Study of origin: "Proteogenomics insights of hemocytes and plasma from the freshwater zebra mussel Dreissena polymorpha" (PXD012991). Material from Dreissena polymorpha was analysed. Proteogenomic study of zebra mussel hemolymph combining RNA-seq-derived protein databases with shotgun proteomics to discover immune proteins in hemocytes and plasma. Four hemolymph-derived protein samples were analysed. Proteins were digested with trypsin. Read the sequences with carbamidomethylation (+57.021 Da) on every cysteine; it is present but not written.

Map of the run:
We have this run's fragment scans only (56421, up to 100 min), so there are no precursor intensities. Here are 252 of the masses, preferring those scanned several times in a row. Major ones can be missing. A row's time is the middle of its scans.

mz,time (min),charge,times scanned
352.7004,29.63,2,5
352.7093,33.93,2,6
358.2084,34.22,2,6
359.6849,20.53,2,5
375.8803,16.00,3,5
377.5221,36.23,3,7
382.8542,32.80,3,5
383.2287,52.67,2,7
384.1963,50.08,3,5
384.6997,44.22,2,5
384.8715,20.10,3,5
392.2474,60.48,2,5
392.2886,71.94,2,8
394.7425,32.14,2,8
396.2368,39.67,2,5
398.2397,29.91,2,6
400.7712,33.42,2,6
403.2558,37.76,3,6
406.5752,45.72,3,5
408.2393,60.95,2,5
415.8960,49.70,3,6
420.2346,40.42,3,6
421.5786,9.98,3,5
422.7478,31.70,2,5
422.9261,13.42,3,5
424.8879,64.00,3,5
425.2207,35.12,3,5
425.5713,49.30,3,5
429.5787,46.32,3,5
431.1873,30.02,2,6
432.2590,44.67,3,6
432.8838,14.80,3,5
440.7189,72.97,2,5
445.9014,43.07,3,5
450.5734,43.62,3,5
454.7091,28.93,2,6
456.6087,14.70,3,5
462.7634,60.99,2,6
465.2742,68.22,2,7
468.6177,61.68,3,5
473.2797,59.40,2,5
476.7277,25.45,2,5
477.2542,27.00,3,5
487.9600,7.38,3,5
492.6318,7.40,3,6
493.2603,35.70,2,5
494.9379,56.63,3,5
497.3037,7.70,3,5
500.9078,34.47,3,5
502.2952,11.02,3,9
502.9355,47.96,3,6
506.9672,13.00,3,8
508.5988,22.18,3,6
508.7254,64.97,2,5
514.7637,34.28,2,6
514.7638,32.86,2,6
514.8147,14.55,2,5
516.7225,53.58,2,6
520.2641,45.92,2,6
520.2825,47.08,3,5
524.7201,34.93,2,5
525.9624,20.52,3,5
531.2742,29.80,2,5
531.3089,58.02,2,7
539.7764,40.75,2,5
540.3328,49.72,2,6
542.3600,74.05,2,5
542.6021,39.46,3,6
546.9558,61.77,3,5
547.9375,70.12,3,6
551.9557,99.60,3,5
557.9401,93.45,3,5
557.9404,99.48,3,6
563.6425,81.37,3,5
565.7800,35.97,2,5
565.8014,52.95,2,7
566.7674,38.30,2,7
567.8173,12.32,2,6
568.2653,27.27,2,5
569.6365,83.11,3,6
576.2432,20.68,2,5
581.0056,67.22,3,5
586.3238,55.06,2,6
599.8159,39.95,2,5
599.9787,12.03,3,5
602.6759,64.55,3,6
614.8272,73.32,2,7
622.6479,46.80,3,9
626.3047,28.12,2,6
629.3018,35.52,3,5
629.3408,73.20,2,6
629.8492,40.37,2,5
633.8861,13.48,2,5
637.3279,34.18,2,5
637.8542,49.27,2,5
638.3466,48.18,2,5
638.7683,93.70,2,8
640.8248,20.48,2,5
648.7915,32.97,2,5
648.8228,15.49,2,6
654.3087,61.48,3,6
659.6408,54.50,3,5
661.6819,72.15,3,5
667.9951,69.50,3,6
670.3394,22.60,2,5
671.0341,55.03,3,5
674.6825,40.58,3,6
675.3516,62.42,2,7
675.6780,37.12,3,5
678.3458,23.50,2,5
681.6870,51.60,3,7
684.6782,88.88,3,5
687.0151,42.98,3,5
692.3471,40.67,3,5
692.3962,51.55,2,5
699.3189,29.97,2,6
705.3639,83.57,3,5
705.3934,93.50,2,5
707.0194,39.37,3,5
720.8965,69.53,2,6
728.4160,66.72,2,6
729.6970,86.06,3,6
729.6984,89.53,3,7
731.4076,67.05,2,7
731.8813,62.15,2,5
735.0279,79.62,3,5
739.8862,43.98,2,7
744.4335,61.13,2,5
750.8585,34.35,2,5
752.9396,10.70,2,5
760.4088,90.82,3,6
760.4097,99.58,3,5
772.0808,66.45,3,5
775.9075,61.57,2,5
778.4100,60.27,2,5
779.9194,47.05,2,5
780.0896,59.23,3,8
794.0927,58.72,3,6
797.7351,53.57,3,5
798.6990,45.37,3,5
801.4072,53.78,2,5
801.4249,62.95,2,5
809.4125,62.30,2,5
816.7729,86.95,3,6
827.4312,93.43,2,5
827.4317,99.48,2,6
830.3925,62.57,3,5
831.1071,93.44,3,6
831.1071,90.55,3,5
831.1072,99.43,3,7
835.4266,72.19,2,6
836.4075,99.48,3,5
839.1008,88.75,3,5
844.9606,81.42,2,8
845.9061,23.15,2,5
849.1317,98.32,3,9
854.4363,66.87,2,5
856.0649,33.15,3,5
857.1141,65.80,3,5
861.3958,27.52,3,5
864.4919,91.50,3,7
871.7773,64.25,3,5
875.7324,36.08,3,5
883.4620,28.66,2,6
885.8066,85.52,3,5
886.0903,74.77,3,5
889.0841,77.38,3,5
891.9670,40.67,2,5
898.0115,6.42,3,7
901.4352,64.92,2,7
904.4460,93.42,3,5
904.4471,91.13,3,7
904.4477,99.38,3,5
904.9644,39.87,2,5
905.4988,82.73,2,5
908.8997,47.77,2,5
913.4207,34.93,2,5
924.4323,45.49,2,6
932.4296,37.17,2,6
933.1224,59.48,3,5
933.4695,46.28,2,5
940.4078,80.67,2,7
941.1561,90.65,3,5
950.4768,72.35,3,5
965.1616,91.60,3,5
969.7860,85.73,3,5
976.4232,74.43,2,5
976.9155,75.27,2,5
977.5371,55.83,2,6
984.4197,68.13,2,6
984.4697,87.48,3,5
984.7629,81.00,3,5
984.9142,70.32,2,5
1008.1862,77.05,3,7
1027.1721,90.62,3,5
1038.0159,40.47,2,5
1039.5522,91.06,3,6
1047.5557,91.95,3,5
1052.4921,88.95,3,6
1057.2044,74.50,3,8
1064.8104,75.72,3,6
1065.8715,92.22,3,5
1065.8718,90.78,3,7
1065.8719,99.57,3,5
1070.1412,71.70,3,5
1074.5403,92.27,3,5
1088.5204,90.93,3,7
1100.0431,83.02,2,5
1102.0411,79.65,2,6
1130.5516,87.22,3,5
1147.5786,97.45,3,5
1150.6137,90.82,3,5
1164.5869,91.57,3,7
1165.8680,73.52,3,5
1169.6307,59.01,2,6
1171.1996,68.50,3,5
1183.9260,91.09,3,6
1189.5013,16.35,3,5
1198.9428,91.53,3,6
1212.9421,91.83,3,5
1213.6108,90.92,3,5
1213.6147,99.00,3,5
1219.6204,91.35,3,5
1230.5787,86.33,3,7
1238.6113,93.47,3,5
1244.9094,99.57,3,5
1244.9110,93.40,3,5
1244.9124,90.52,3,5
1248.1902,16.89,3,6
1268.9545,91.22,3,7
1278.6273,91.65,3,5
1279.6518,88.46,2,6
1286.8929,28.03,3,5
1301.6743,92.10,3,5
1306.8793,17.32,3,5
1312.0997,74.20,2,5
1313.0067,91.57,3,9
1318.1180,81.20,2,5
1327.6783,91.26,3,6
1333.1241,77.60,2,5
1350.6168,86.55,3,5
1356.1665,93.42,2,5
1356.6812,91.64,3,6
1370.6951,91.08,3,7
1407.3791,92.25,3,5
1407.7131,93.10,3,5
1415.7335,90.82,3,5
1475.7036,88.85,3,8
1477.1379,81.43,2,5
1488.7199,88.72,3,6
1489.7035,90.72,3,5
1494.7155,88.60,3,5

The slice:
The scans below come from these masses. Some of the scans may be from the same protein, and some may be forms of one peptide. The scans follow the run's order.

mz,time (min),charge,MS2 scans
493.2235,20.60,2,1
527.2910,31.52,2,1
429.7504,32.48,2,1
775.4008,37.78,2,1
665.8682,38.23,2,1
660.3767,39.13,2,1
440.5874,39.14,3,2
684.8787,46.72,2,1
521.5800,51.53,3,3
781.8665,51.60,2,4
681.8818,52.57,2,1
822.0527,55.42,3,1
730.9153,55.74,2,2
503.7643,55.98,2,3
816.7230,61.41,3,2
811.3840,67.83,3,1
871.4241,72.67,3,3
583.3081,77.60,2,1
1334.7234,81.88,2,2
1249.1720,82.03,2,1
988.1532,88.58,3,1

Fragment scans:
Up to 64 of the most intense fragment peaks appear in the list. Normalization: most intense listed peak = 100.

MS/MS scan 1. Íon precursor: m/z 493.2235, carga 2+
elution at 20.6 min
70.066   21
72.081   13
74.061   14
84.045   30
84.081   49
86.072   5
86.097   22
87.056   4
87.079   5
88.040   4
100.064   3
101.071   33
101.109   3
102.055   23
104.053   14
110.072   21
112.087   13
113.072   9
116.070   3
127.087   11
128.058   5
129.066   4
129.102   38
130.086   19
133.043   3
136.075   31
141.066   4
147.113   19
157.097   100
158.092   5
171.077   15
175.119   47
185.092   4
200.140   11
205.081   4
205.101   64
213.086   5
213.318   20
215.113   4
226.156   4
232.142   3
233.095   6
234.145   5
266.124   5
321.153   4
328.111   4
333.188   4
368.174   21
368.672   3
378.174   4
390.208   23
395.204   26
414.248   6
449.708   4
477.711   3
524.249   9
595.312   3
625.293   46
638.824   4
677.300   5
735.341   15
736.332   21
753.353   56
Ions assigned:
mz,ion
175.119,y(1)
395.204,y(3)
524.249,y(4)
625.293,y(5)
753.353,y(6)
233.095,b(2)
158.092,y(1)-17
321.153,y(2)-17
378.174,y(3)-17
735.341,y(6)-18
736.332,y(6)-17
368.174,y(6)-18(2+)
74.061,a(1)
205.101,a(2)
84.045,imm E-18
101.071,imm Q
102.055,imm E
104.053,imm M
112.087,imm R-17
136.075,imm Y
Peptide candidates:
- TMQTEGYR	99%
Protein: Uncharacterized protein (DPMN_026955, A0A9D4LS11)

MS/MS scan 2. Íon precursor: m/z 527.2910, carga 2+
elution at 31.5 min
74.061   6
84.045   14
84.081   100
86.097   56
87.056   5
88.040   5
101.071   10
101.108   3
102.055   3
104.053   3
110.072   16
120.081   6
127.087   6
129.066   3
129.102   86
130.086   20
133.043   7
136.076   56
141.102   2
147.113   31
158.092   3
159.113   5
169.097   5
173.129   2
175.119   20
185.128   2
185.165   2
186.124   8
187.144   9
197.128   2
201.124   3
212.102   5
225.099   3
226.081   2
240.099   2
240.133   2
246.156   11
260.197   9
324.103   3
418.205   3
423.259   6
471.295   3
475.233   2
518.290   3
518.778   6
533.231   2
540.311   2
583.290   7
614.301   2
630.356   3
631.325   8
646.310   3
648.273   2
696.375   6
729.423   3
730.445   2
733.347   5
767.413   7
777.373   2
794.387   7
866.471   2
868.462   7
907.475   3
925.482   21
Ions assigned:
mz,ion
147.113,y(1)
260.197,y(2)
423.259,y(3)
583.290,y(4)
696.375,y(5)
767.413,y(6)
868.462,y(7)
925.482,y(8)
186.124,b(2)
471.295,b(5)
631.325,b(6)
794.387,b(7)
907.475,b(8)
129.102,y(1)-18
130.086,y(1)-17
169.097,b(2)-17
614.301,b(6)-17
101.108,a(1)
518.290,prec-18(2+)
518.778,prec-17(2+)
185.128,int AL
324.103,int CY
74.061,imm T
84.081,imm K-17
86.097,imm L/I
133.043,imm C(cam)
136.076,imm Y
Peptide candidates:
- KGTALCYLK	99%
Protein: STI1/HOP DP domain-containing protein (DPMN_087679, A0A9D4QVU0)

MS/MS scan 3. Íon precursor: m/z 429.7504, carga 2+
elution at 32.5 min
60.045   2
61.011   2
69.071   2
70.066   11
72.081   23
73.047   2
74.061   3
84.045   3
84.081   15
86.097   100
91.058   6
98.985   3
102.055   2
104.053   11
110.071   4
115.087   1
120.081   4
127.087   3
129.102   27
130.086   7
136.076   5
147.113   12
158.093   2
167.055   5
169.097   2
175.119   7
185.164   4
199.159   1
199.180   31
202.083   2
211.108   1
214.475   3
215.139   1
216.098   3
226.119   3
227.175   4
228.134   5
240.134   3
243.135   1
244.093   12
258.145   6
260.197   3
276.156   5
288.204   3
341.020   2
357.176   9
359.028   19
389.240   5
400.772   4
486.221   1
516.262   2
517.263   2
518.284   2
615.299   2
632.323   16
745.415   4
Ions assigned:
mz,ion
147.113,y(1)
276.156,y(2)
389.240,y(3)
518.284,y(4)
632.323,y(5)
745.415,y(6)
227.175,b(2)
129.102,y(1)-18
130.086,y(1)-17
258.145,y(2)-18
615.299,y(5)-17
199.180,a(2)
215.139,int EI-28
216.098,int NE-28
228.134,int IN
243.135,int EI
244.093,int NE
357.176,int INE
486.221,int NEIE
84.045,imm E-18
84.081,imm K-17
86.097,imm L/I
102.055,imm E
Peptide candidates:
- LINEIEK	99%
Protein: STI1/HOP DP domain-containing protein (DPMN_087679, A0A9D4QVU0)

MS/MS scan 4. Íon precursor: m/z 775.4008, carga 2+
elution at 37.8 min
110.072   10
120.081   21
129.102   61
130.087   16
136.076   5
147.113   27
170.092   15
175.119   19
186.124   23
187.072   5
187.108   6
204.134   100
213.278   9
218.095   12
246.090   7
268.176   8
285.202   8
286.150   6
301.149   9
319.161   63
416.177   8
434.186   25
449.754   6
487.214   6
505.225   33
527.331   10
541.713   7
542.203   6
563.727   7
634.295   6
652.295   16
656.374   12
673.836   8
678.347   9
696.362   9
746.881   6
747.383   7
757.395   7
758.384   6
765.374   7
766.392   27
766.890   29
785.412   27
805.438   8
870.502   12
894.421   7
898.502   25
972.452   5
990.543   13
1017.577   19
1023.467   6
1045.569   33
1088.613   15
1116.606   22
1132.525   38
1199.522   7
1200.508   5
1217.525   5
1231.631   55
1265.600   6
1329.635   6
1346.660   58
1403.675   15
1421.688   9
Ions assigned:
mz,ion
147.113,y(1)
204.134,y(2)
319.161,y(3)
434.186,y(4)
505.225,y(5)
652.295,y(6)
765.374,y(7)
894.421,y(8)
1023.467,y(9)
1265.600,y(11)
1421.688,y(12)
285.202,b(2)
527.331,b(4)
656.374,b(5)
785.412,b(6)
898.502,b(7)
449.754,b(7)(2+)
1045.569,b(8)
1116.606,b(9)
1231.631,b(10)
1346.660,b(11)
673.836,b(11)(2+)
1403.675,b(12)
129.102,y(1)-18
130.087,y(1)-17
186.124,y(2)-18
187.108,y(2)-17
301.149,y(3)-18
416.177,y(4)-18
487.214,y(5)-18
268.176,b(2)-17
1329.635,b(11)-17
870.502,a(7)
1017.577,a(8)
1088.613,a(9)
766.392,prec-18(2+)
766.890,prec-17(2+)
187.072,int AD
120.081,imm F
Peptide candidates:
- KRIEEELFADDGK	90%
Protein: phosphoenolpyruvate carboxykinase (GTP) (DPMN_174514, A0A9D4E6I1)

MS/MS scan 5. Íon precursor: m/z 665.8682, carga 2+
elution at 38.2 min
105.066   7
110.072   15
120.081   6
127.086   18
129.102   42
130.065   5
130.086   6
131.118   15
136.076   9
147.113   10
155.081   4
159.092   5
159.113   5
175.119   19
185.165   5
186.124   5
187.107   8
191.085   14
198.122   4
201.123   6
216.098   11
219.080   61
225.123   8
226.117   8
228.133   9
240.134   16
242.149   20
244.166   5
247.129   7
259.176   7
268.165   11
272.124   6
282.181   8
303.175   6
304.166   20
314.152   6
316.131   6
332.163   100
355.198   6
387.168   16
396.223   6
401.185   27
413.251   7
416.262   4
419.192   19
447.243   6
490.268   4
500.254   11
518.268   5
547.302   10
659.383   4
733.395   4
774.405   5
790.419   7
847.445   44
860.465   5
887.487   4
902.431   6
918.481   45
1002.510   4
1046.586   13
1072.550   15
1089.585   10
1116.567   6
Ions assigned:
mz,ion
175.119,y(1)
303.175,y(2)
416.262,y(3)
547.302,y(4)
733.395,y(6)
790.419,y(7)
847.445,y(8)
918.481,y(9)
1089.585,y(10)
242.149,b(2)
413.251,b(3)
1072.550,y(10)-17
225.123,b(2)-17
396.223,b(3)-17
Peptide candidates:
- IQK[Carbamyl]AGGSVMIQR	90%
Protein: PPM-type phosphatase domain-containing protein (DPMN_093680, A0A9D4L4B5)

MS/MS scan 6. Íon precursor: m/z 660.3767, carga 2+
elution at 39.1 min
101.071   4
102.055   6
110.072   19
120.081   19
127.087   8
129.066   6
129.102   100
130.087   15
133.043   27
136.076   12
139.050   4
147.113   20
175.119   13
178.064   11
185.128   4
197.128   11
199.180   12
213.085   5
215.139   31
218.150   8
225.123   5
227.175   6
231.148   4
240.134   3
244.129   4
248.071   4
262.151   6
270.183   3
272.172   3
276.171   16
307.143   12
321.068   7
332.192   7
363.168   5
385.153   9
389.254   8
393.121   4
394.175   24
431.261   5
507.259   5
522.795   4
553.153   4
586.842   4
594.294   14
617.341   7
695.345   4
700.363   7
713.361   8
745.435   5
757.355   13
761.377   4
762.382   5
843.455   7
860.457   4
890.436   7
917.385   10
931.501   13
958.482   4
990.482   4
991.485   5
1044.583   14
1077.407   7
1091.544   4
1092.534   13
Ions assigned:
mz,ion
147.113,y(1)
218.150,y(2)
332.192,y(3)
431.261,y(4)
617.341,y(5)
745.435,y(6)
860.457,y(7)
931.501,y(8)
1044.583,y(9)
522.795,y(9)(2+)
586.842,y(10)(2+)
276.171,b(2)
389.254,b(3)
129.102,y(1)-18
130.087,y(1)-17
120.081,imm F
Peptide candidates:
- FKIADKWVNAK	99%
Protein: RRM domain-containing protein (DPMN_017848, A0A9D4S7U8)
Looks chimeric with: EICCYSISCK/2 at m/z 660.28, with y(2) 307.143, y(3) 394.175, y(4) 507.259, y(5) 594.294, y(6) 757.355, y(7) 917.385

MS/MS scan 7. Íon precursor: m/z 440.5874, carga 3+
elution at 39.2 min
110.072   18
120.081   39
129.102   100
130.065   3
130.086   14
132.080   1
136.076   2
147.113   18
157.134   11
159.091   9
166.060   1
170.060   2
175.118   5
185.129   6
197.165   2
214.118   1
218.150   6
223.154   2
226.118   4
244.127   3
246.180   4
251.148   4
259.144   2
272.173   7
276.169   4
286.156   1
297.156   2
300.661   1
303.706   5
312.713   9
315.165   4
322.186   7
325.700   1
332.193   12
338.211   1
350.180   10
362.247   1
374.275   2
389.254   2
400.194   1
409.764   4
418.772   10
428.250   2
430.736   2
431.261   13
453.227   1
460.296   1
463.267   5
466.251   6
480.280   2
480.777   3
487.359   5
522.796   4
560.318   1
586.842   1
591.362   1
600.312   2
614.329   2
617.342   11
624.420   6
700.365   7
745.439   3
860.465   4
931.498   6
Same neutral mass as scan 6, at another charge and at about the same time. Recurring here: that scan's y(3), y(4), y(5), y(6), y(7), y(8), y(9)(2+) and y(10)(2+).
Ions assigned:
mz,ion
147.113,y(1)
218.150,y(2)
332.193,y(3)
431.261,y(4)
617.342,y(5)
745.439,y(6)
860.465,y(7)
430.736,y(7)(2+)
931.498,y(8)
466.251,y(8)(2+)
522.796,y(9)(2+)
586.842,y(10)(2+)
276.169,b(2)
389.254,b(3)
460.296,b(4)
129.102,y(1)-18
130.086,y(1)-17
315.165,y(3)-17
600.312,y(5)-17
300.661,y(5)-17(2+)
259.144,b(2)-17
400.194,int WVN
428.250,int KIAD
120.081,imm F
159.091,imm W
Peptide candidates:
- FKIADKWVNAK	99%
Protein: RRM domain-containing protein (DPMN_017848, A0A9D4S7U8)

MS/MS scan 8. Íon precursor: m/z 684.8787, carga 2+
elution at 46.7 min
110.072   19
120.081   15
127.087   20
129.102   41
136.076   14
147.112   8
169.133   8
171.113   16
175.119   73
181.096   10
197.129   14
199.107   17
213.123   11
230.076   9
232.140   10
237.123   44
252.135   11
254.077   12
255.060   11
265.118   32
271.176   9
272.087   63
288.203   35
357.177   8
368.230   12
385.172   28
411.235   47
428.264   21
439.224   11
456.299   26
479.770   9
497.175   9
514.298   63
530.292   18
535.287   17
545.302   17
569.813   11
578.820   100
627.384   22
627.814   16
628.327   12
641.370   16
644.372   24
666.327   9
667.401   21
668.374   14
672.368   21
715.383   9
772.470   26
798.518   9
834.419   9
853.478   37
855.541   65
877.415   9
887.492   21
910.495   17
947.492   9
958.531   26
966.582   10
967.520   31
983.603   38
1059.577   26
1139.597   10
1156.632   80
Ions assigned:
mz,ion
175.119,y(1)
288.203,y(2)
545.302,y(4)
644.372,y(5)
772.470,y(6)
887.492,y(7)
958.531,y(8)
479.770,y(8)(2+)
1059.577,y(9)
530.292,y(9)(2+)
1156.632,y(10)
578.820,y(10)(2+)
213.123,b(2)
271.176,y(2)-17
1139.597,y(10)-17
569.813,y(10)-18(2+)
357.177,int VQE
385.172,int PTAD
Peptide candidates:
- [Acetyl]-AVPTADKVQEIR	99%
Protein: RuvB-like helicase (DPMN_053631, A0A9D4CNQ9)

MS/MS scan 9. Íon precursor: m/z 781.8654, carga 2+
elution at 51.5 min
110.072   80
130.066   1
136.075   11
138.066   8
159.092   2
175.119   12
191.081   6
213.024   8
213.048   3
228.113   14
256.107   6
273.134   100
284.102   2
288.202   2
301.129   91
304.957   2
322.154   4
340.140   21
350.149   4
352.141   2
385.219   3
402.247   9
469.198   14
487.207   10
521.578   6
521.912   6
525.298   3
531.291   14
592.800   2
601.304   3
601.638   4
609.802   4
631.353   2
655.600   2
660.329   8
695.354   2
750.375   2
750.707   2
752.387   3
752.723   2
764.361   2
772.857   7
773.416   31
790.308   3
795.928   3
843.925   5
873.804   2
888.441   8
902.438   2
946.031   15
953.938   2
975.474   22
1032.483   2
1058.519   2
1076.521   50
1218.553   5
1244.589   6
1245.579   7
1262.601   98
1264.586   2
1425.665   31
Ions assigned:
mz,ion
175.119,y(1)
288.202,y(2)
402.247,y(3)
531.291,y(4)
660.329,y(5)
773.416,y(6)
888.441,y(7)
975.474,y(8)
1076.521,y(9)
1262.601,y(10)
1425.665,y(11)
301.129,b(2)
487.207,b(3)
790.308,b(6)
385.219,y(3)-17
1058.519,y(9)-18
1244.589,y(10)-18
1245.579,y(10)-17
469.198,b(3)-18
273.134,a(2)
772.857,prec-18(2+)
322.154,int YW-28
350.149,int YW
110.072,imm H
136.075,imm Y
159.092,imm W
Peptide candidates:
- HYWTSDIEENIR	99%
Protein: phosphoenolpyruvate carboxykinase (GTP) (DPMN_174514, A0A9D4E6I1)

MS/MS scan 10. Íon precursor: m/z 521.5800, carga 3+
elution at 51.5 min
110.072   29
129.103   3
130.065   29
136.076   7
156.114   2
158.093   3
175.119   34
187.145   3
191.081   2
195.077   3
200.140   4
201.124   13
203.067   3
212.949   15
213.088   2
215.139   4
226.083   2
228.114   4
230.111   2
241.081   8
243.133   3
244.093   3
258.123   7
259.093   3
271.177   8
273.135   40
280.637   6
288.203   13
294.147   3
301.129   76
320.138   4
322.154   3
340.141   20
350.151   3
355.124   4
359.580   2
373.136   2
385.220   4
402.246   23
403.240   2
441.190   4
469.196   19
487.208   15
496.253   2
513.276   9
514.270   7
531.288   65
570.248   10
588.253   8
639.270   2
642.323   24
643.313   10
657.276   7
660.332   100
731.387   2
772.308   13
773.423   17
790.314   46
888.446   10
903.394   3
The same neutral mass as scan 9, in a different charge state and at about the same time. Recurring here: that scan's b(3), b(6), y(1), y(2), y(3), y(4), y(5) and y(7).
Ions assigned:
mz,ion
175.119,y(1)
288.203,y(2)
402.246,y(3)
531.288,y(4)
660.332,y(5)
888.446,y(7)
301.129,b(2)
487.208,b(3)
588.253,b(4)
790.314,b(6)
903.394,b(7)
158.093,y(1)-17
271.177,y(2)-17
385.220,y(3)-17
513.276,y(4)-18
642.323,y(5)-18
322.154,y(5)-17(2+)
469.196,b(3)-18
570.248,b(4)-18
657.276,b(5)-18
772.308,b(6)-18
273.135,a(2)
203.067,int SD
215.139,int IE-28
226.083,int EN-18
241.081,int EE-18
243.133,int IE
244.093,int EN
259.093,int EE
350.151,int YW
355.124,int EEN-18
373.136,int EEN
110.072,imm H
136.076,imm Y
Peptide candidates:
- HYWTSDIEENIR	99%
Protein: phosphoenolpyruvate carboxykinase (GTP) (DPMN_174514, A0A9D4E6I1)

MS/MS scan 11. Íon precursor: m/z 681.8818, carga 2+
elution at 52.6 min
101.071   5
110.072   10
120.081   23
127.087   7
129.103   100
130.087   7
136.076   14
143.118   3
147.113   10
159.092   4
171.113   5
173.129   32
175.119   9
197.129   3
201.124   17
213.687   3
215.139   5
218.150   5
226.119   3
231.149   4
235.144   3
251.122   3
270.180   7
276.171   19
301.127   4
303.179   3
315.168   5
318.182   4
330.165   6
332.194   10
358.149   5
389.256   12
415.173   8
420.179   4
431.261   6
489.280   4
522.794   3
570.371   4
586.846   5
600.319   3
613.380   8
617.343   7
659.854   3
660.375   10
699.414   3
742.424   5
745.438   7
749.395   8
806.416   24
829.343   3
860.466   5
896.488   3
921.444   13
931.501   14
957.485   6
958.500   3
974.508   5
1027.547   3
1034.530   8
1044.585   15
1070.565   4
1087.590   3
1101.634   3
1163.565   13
Ions assigned: -
Peptide candidates: unidentified

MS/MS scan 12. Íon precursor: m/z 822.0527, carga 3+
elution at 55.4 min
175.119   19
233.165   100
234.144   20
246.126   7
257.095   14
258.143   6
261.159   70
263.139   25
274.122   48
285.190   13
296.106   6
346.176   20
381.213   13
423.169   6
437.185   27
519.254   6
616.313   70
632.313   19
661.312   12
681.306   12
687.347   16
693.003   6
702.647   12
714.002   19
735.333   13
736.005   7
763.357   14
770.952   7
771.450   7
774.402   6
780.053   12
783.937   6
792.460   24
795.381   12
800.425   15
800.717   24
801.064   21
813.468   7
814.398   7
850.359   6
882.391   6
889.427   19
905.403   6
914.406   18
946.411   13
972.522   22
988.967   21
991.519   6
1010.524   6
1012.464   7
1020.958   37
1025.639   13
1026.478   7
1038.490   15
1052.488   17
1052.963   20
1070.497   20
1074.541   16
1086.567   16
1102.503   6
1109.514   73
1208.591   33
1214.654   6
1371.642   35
Ions assigned:
mz,ion
234.144,y(2)
381.213,y(3)
946.411,y(15)(2+)
1052.963,y(18)(2+)
1102.503,y(19)(2+)
735.333,y(19)(3+)
261.159,b(2)
991.519,y(8)-64
1038.490,y(8)-17
519.254,y(8)-18(2+)
914.406,y(15)-64(2+)
1020.958,y(18)-64(2+)
1070.497,y(19)-64(2+)
233.165,a(2)
800.717,prec-64(3+)
285.190,int GVK
Peptide candidates:
- LFVGGVKDDM[Oxidation]SEDM[Oxidation]IREEFSK	90%
Protein: RRM domain-containing protein (DPMN_017848, A0A9D4S7U8)

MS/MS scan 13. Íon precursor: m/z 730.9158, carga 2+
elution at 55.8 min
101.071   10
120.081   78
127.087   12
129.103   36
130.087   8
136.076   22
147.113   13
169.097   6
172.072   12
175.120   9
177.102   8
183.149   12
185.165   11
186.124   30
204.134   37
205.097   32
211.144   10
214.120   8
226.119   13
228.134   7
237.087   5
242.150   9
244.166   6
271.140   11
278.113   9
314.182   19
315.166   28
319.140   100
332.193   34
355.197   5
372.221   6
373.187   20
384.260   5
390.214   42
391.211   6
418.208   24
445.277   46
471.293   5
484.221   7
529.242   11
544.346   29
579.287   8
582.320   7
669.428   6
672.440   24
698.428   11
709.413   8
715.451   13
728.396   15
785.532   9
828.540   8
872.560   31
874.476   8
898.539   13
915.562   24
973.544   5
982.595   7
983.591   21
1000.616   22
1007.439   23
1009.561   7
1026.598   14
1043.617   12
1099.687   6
Ions assigned:
mz,ion
147.113,y(1)
204.134,y(2)
332.193,y(3)
445.277,y(4)
544.346,y(5)
715.451,y(6)
915.562,y(8)
1043.617,y(9)
205.097,b(2)
319.140,b(3)
418.208,b(4)
129.103,y(1)-18
130.087,y(1)-17
186.124,y(2)-18
314.182,y(3)-18
315.166,y(3)-17
898.539,y(8)-17
1026.598,y(9)-17
529.242,b(5)-17
177.102,a(2)
390.214,a(4)
172.072,int GN
214.120,int NV
228.134,int VQ
242.150,int IQ
271.140,int GNV
372.221,int SIK[Carbamyl]
384.260,int IK[Carbamyl]V
471.293,int SIK[Carbamyl]V
101.071,imm Q
120.081,imm F
Peptide candidates:
- FGNVQSIK[Carbamyl]VIQGK	85%
Protein: RRM domain-containing protein (DPMN_017848, A0A9D4S7U8)

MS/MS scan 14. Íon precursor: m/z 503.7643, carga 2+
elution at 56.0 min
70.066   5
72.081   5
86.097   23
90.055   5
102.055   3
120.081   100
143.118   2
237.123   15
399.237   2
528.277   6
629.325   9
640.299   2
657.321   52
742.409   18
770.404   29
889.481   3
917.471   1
Ions assigned:
mz,ion
90.055,y(1)
237.123,y(2)
399.237,b(3)
528.277,b(4)
657.321,b(5)
770.404,b(6)
917.471,b(7)
640.299,b(5)-17
629.325,a(5)
742.409,a(6)
889.481,a(7)
86.097,imm L/I
102.055,imm E
120.081,imm F
Peptide candidates:
- RIEEELFA	99%
Protein: phosphoenolpyruvate carboxykinase (GTP) (DPMN_174514, A0A9D4E6I1)

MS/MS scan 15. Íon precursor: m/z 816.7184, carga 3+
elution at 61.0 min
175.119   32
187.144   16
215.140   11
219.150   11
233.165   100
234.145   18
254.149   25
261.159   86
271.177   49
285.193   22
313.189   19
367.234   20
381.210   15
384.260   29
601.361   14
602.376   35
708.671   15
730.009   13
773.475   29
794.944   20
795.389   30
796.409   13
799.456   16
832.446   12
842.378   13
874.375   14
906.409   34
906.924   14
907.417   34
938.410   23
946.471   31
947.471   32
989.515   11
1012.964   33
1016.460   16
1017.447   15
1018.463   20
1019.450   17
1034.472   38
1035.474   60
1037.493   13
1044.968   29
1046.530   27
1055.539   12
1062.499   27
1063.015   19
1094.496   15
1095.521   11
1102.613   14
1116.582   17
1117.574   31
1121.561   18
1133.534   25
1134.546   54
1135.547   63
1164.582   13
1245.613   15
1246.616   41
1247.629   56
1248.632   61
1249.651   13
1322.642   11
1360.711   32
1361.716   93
Against scan 12, this peptide measures about 16.00 Da lighter. The peaks in common include scan 12's b(2), y(2) and y(3). Shifted by that mass, divided by the ion's charge: that scan's y(15)(2+) to 938.410, y(18)(2+) to 1044.968, y(19)(2+) to 1094.496.
Ions assigned:
mz,ion
234.145,y(2)
381.210,y(3)
795.389,y(6)
1055.539,y(8)
874.375,y(14)(2+)
938.410,y(15)(2+)
1016.460,y(17)(2+)
1044.968,y(18)(2+)
1094.496,y(19)(2+)
261.159,b(2)
1034.472,b(18)(2+)
1037.493,y(8)-18
906.409,y(15)-64(2+)
1012.964,y(18)-64(2+)
1062.499,y(19)-64(2+)
233.165,a(2)
285.193,int GVK
313.189,int VGGV
Peptide candidates:
- LFVGGVKDDMSEDM[Oxidation]IREEFSK	85%
- LFVGGVKDDM[Oxidation]SEDMIREEFSK	5%
Positional isomers that this scan does not fully resolve.
Protein: RRM domain-containing protein (DPMN_017848, A0A9D4S7U8)

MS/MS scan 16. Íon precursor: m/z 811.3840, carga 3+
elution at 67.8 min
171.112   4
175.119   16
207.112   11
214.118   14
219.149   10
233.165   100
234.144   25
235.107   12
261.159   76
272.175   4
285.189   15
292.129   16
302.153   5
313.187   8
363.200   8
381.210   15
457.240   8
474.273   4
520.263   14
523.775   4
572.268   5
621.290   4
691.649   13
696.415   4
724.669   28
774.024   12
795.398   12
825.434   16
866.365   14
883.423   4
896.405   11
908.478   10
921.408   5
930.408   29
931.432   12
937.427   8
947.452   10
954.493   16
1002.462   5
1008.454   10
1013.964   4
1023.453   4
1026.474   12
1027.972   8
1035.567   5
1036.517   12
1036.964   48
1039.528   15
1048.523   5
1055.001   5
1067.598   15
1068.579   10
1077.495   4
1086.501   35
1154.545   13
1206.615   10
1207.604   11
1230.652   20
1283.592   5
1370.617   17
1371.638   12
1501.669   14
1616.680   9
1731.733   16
Compared with scan 15, the neutral mass is about 16.00 Da lighter. Shared peaks include scan 15's b(2), y(2), y(3) and y(6). Moved by the same mass, divided by the ion's charge: that scan's b(18)(2+) to 1026.474, y(8) to 1039.528, y(14)(2+) to 866.365, y(15)(2+) to 930.408, y(17)(2+) to 1008.454.
Ions assigned:
mz,ion
234.144,y(2)
381.210,y(3)
795.398,y(6)
908.478,y(7)
1039.528,y(8)
520.263,y(8)(2+)
1154.545,y(9)
1283.592,y(10)
1370.617,y(11)
1501.669,y(12)
1616.680,y(13)
1731.733,y(14)
866.365,y(14)(2+)
930.408,y(15)(2+)
1008.454,y(17)(2+)
1036.964,y(18)(2+)
691.649,y(18)(3+)
1086.501,y(19)(2+)
724.669,y(19)(3+)
261.159,b(2)
474.273,b(5)
1026.474,b(18)(2+)
363.200,y(3)-18
621.290,y(5)-18
921.408,y(15)-18(2+)
1027.972,y(18)-18(2+)
1077.495,y(19)-18(2+)
457.240,b(9)-18(2+)
233.165,a(2)
207.112,int FS-28
214.118,int VGG
235.107,int FS
285.189,int GVK
313.187,int VGGV
Peptide candidates:
- LFVGGVKDDMSEDMIREEFSK	99%
Protein: RRM domain-containing protein (DPMN_017848, A0A9D4S7U8)

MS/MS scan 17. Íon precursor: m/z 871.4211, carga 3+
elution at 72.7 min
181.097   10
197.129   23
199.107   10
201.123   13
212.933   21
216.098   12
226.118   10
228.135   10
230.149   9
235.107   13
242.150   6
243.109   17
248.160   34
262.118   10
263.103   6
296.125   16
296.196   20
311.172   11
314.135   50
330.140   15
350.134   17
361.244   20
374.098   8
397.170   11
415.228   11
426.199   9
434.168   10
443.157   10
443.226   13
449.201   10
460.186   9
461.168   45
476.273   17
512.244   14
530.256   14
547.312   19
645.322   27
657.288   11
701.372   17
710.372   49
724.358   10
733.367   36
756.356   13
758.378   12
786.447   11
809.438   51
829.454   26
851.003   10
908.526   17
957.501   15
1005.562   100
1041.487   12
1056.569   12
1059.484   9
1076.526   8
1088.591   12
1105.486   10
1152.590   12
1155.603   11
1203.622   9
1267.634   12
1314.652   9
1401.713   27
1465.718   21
Ions assigned: -
Peptide candidates: no peptide assigned

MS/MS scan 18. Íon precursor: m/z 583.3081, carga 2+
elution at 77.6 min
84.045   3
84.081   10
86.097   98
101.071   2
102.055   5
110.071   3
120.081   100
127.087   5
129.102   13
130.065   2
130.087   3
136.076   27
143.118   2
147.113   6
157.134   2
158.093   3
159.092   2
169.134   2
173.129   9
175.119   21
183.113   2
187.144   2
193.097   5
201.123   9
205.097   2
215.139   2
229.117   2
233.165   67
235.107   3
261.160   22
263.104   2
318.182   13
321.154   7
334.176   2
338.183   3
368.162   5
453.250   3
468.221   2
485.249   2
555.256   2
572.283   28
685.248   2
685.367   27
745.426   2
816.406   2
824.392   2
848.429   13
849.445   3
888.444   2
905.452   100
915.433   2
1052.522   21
Ions assigned:
mz,ion
175.119,y(1)
338.183,y(2)
485.249,y(3)
572.283,y(4)
685.367,y(5)
848.429,y(6)
905.452,y(7)
1052.522,y(8)
261.160,b(2)
318.182,b(3)
158.093,y(1)-17
321.154,y(2)-17
468.221,y(3)-17
555.256,y(4)-17
233.165,a(2)
173.129,int LS-28
183.113,int LS-18
201.123,int LS
205.097,int FG
235.107,int SF
334.176,int GYL
368.162,int FGY
86.097,imm L/I
120.081,imm F
136.076,imm Y
Peptide candidates:
- LFGYLSFYR	99%
Protein: Transmembrane protein 192 (DPMN_075585, A0A9D4BMM9)

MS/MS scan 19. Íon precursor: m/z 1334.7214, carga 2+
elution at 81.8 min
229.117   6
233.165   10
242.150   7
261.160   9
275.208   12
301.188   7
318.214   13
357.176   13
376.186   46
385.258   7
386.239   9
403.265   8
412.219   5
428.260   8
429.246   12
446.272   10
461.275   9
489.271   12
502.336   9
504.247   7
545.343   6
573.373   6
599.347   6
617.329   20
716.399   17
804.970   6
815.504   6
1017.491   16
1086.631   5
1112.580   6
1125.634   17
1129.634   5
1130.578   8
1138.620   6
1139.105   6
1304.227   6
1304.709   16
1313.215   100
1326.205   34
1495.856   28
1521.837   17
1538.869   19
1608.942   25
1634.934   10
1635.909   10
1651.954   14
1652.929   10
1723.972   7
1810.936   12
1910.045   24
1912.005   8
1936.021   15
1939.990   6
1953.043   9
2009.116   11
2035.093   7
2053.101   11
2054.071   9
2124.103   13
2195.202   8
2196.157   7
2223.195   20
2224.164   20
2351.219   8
Ions assigned:
mz,ion
318.214,y(2)
446.272,y(3)
545.343,y(4)
1129.634,y(9)
1538.869,y(13)
1651.954,y(14)
1953.043,y(17)
261.160,b(2)
376.186,b(3)
489.271,b(4)
617.329,b(5)
716.399,b(6)
1017.491,b(9)
1130.578,b(10)
1810.936,b(16)
1939.990,b(17)
2124.103,b(19)
2351.219,b(21)
301.188,y(2)-17
428.260,y(3)-18
429.246,y(3)-17
599.347,y(5)-17
1521.837,y(13)-17
1634.934,y(14)-17
1936.021,y(17)-17
2035.093,y(18)-17
1138.620,y(20)-17(2+)
233.165,a(2)
461.275,a(4)
1326.205,prec-17(2+)
229.117,int LD
242.150,int LQ
357.176,int DLQ
Peptide candidates:
- FLDLQVGEDLPQAIRDELAVQK[Carbamyl]K	90%
Protein: phosphoenolpyruvate carboxykinase (GTP) (DPMN_174514, A0A9D4E6I1)

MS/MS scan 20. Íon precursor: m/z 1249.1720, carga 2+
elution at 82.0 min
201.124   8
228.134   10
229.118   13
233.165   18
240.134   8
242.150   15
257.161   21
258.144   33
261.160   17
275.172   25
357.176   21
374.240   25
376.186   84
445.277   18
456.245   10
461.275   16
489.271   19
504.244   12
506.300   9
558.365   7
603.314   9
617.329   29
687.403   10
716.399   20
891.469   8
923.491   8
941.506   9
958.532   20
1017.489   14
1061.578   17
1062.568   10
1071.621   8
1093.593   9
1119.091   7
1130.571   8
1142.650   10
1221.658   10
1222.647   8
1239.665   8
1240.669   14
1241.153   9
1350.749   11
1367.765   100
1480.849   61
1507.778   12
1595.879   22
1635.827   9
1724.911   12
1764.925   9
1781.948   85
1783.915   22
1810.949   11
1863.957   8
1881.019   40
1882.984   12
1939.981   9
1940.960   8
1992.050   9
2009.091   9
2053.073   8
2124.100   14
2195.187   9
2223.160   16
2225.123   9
Compared with scan 19, the neutral mass is about 171.10 Da lighter. Shared peaks include that scan's b(4), b(5), b(6), b(9), b(10), b(16), b(17) and b(19). Moved by the same mass: scan 19's y(3) to 275.172 (y(2) here), y(4) to 374.240 (y(3) here), y(9) to 958.532 (y(8) here), y(13) to 1367.765 (y(12) here), y(14) to 1480.849 (y(13) here).
Ions assigned:
mz,ion
275.172,y(2)
374.240,y(3)
445.277,y(4)
558.365,y(5)
687.403,y(6)
958.532,y(8)
1071.621,y(9)
1142.650,y(10)
1367.765,y(12)
1480.849,y(13)
1595.879,y(14)
1724.911,y(15)
1781.948,y(16)
891.469,y(16)(2+)
1881.019,y(17)
1061.578,y(19)(2+)
1119.091,y(20)(2+)
261.160,b(2)
376.186,b(3)
489.271,b(4)
617.329,b(5)
716.399,b(6)
1017.489,b(9)
1130.571,b(10)
1810.949,b(16)
1939.981,b(17)
2053.073,b(18)
2124.100,b(19)
2223.160,b(20)
257.161,y(2)-18
258.144,y(2)-17
941.506,y(8)-17
1350.749,y(12)-17
1764.925,y(16)-17
1992.050,y(18)-17
233.165,a(2)
461.275,a(4)
1240.669,prec-17(2+)
201.124,int LD-28
228.134,int QV
229.118,int LD
242.150,int LQ
357.176,int DLQ
456.245,int DLQV
Peptide candidates:
- FLDLQVGEDLPQAIRDELAVQK	99%
Protein: phosphoenolpyruvate carboxykinase (GTP) (DPMN_174514, A0A9D4E6I1)

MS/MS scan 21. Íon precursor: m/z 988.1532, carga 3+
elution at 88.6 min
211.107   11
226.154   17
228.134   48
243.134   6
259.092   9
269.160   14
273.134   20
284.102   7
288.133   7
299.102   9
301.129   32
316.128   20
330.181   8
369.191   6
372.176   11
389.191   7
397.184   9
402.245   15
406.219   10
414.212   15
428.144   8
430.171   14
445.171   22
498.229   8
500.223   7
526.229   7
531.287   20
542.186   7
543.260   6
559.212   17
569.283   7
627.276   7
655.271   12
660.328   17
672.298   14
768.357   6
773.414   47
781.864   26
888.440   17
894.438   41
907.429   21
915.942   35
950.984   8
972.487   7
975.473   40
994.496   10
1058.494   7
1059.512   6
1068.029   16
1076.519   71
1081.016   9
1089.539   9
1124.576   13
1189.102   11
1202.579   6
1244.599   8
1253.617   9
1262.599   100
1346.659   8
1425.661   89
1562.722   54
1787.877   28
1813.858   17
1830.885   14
Against scan 10, the neutral mass is about 1399.72 Da heavier. Recurring here: that scan's y(3), y(4), y(5) and y(7).
Ions assigned:
mz,ion
402.245,y(3)
531.287,y(4)
660.328,y(5)
773.414,y(6)
888.440,y(7)
975.473,y(8)
1076.519,y(9)
1262.599,y(10)
1425.661,y(11)
1562.722,y(12)
781.864,y(12)(2+)
1830.885,y(14)
915.942,y(14)(2+)
972.487,y(15)(2+)
1089.539,y(17)(2+)
228.134,b(2)
414.212,b(3)
543.260,b(4)
672.298,b(5)
994.496,b(15)(2+)
1244.599,y(10)-18
1813.858,y(14)-17
907.429,y(14)-17(2+)
1081.016,y(17)-17(2+)
211.107,b(2)-17
397.184,b(3)-17
526.229,b(4)-17
655.271,b(5)-17
768.357,b(6)-17
243.134,int EL
259.092,int EE
269.160,int PK[Carbamyl]
273.134,int NW-28
288.133,int WT
301.129,int NW
316.128,int WE
372.176,int EEL
406.219,int PK[Carbamyl]H
430.171,int NWE
445.171,int WEE
559.212,int NWEE
569.283,int PK[Carbamyl]HY
Peptide candidates:
- INWEELFSLPK[Carbamyl]HYWTSDIEENIR	80%
Protein: phosphoenolpyruvate carboxykinase (GTP) (DPMN_174514, A0A9D4E6I1), if the peptide is right

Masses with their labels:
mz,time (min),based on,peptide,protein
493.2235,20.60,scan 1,TMQTEGYR,Uncharacterized protein (A0A9D4LS11)
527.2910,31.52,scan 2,KGTALCYLK,STI1/HOP DP domain-containing protein (A0A9D4QVU0)
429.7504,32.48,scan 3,LINEIEK,STI1/HOP DP domain-containing protein (A0A9D4QVU0)
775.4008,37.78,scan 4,KRIEEELFADDGK,phosphoenolpyruvate carboxykinase (GTP) (A0A9D4E6I1)
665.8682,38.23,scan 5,IQK[Carbamyl]AGGSVMIQR,PPM-type phosphatase domain-containing protein (A0A9D4L4B5)
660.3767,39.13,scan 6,FKIADKWVNAK,RRM domain-containing protein (A0A9D4S7U8)
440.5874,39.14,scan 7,FKIADKWVNAK,RRM domain-containing protein (A0A9D4S7U8)
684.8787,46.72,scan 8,[Acetyl]-AVPTADKVQEIR,RuvB-like helicase (A0A9D4CNQ9)
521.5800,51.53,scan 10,HYWTSDIEENIR,phosphoenolpyruvate carboxykinase (GTP) (A0A9D4E6I1)
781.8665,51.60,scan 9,HYWTSDIEENIR,phosphoenolpyruvate carboxykinase (GTP) (A0A9D4E6I1)
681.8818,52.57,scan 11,not assigned,-
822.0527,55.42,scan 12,LFVGGVKDDM[Oxidation]SEDM[Oxidation]IREEFSK,RRM domain-containing protein (A0A9D4S7U8)
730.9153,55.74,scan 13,FGNVQSIK[Carbamyl]VIQGK,RRM domain-containing protein (A0A9D4S7U8)
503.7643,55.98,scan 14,RIEEELFA,phosphoenolpyruvate carboxykinase (GTP) (A0A9D4E6I1)
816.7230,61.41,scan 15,LFVGGVKDDMSEDM[Oxidation]IREEFSK (site uncertain),RRM domain-containing protein (A0A9D4S7U8)
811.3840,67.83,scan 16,LFVGGVKDDMSEDMIREEFSK,RRM domain-containing protein (A0A9D4S7U8)
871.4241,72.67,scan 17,not assigned,-
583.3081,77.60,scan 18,LFGYLSFYR,Transmembrane protein 192 (A0A9D4BMM9)
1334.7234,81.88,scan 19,FLDLQVGEDLPQAIRDELAVQK[Carbamyl]K,phosphoenolpyruvate carboxykinase (GTP) (A0A9D4E6I1)
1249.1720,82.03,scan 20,FLDLQVGEDLPQAIRDELAVQK,phosphoenolpyruvate carboxykinase (GTP) (A0A9D4E6I1)
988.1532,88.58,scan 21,INWEELFSLPK[Carbamyl]HYWTSDIEENIR (uncertain),"phosphoenolpyruvate carboxykinase (GTP) (A0A9D4E6I1), if the peptide is right"

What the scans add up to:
- Scans 2 and 3: 2 peptides of STI1/HOP DP domain-containing protein (DPMN_087679, A0A9D4QVU0). These scans cover residues 71-79 and 352-358 of its 399 residues.
- Scans 4, 9, 10, 14, 19 and 20: 5 peptides of phosphoenolpyruvate carboxykinase (GTP) (DPMN_174514, A0A9D4E6I1). These scans cover residues 604-650 of its 650 residues. Scan 21 may belong here too.
- Scans 6, 7, 12, 13, 15 and 16: 3 peptides of RRM domain-containing protein (DPMN_017848, A0A9D4S7U8). These scans cover residues 166-199 and 221-231 of its 386 residues.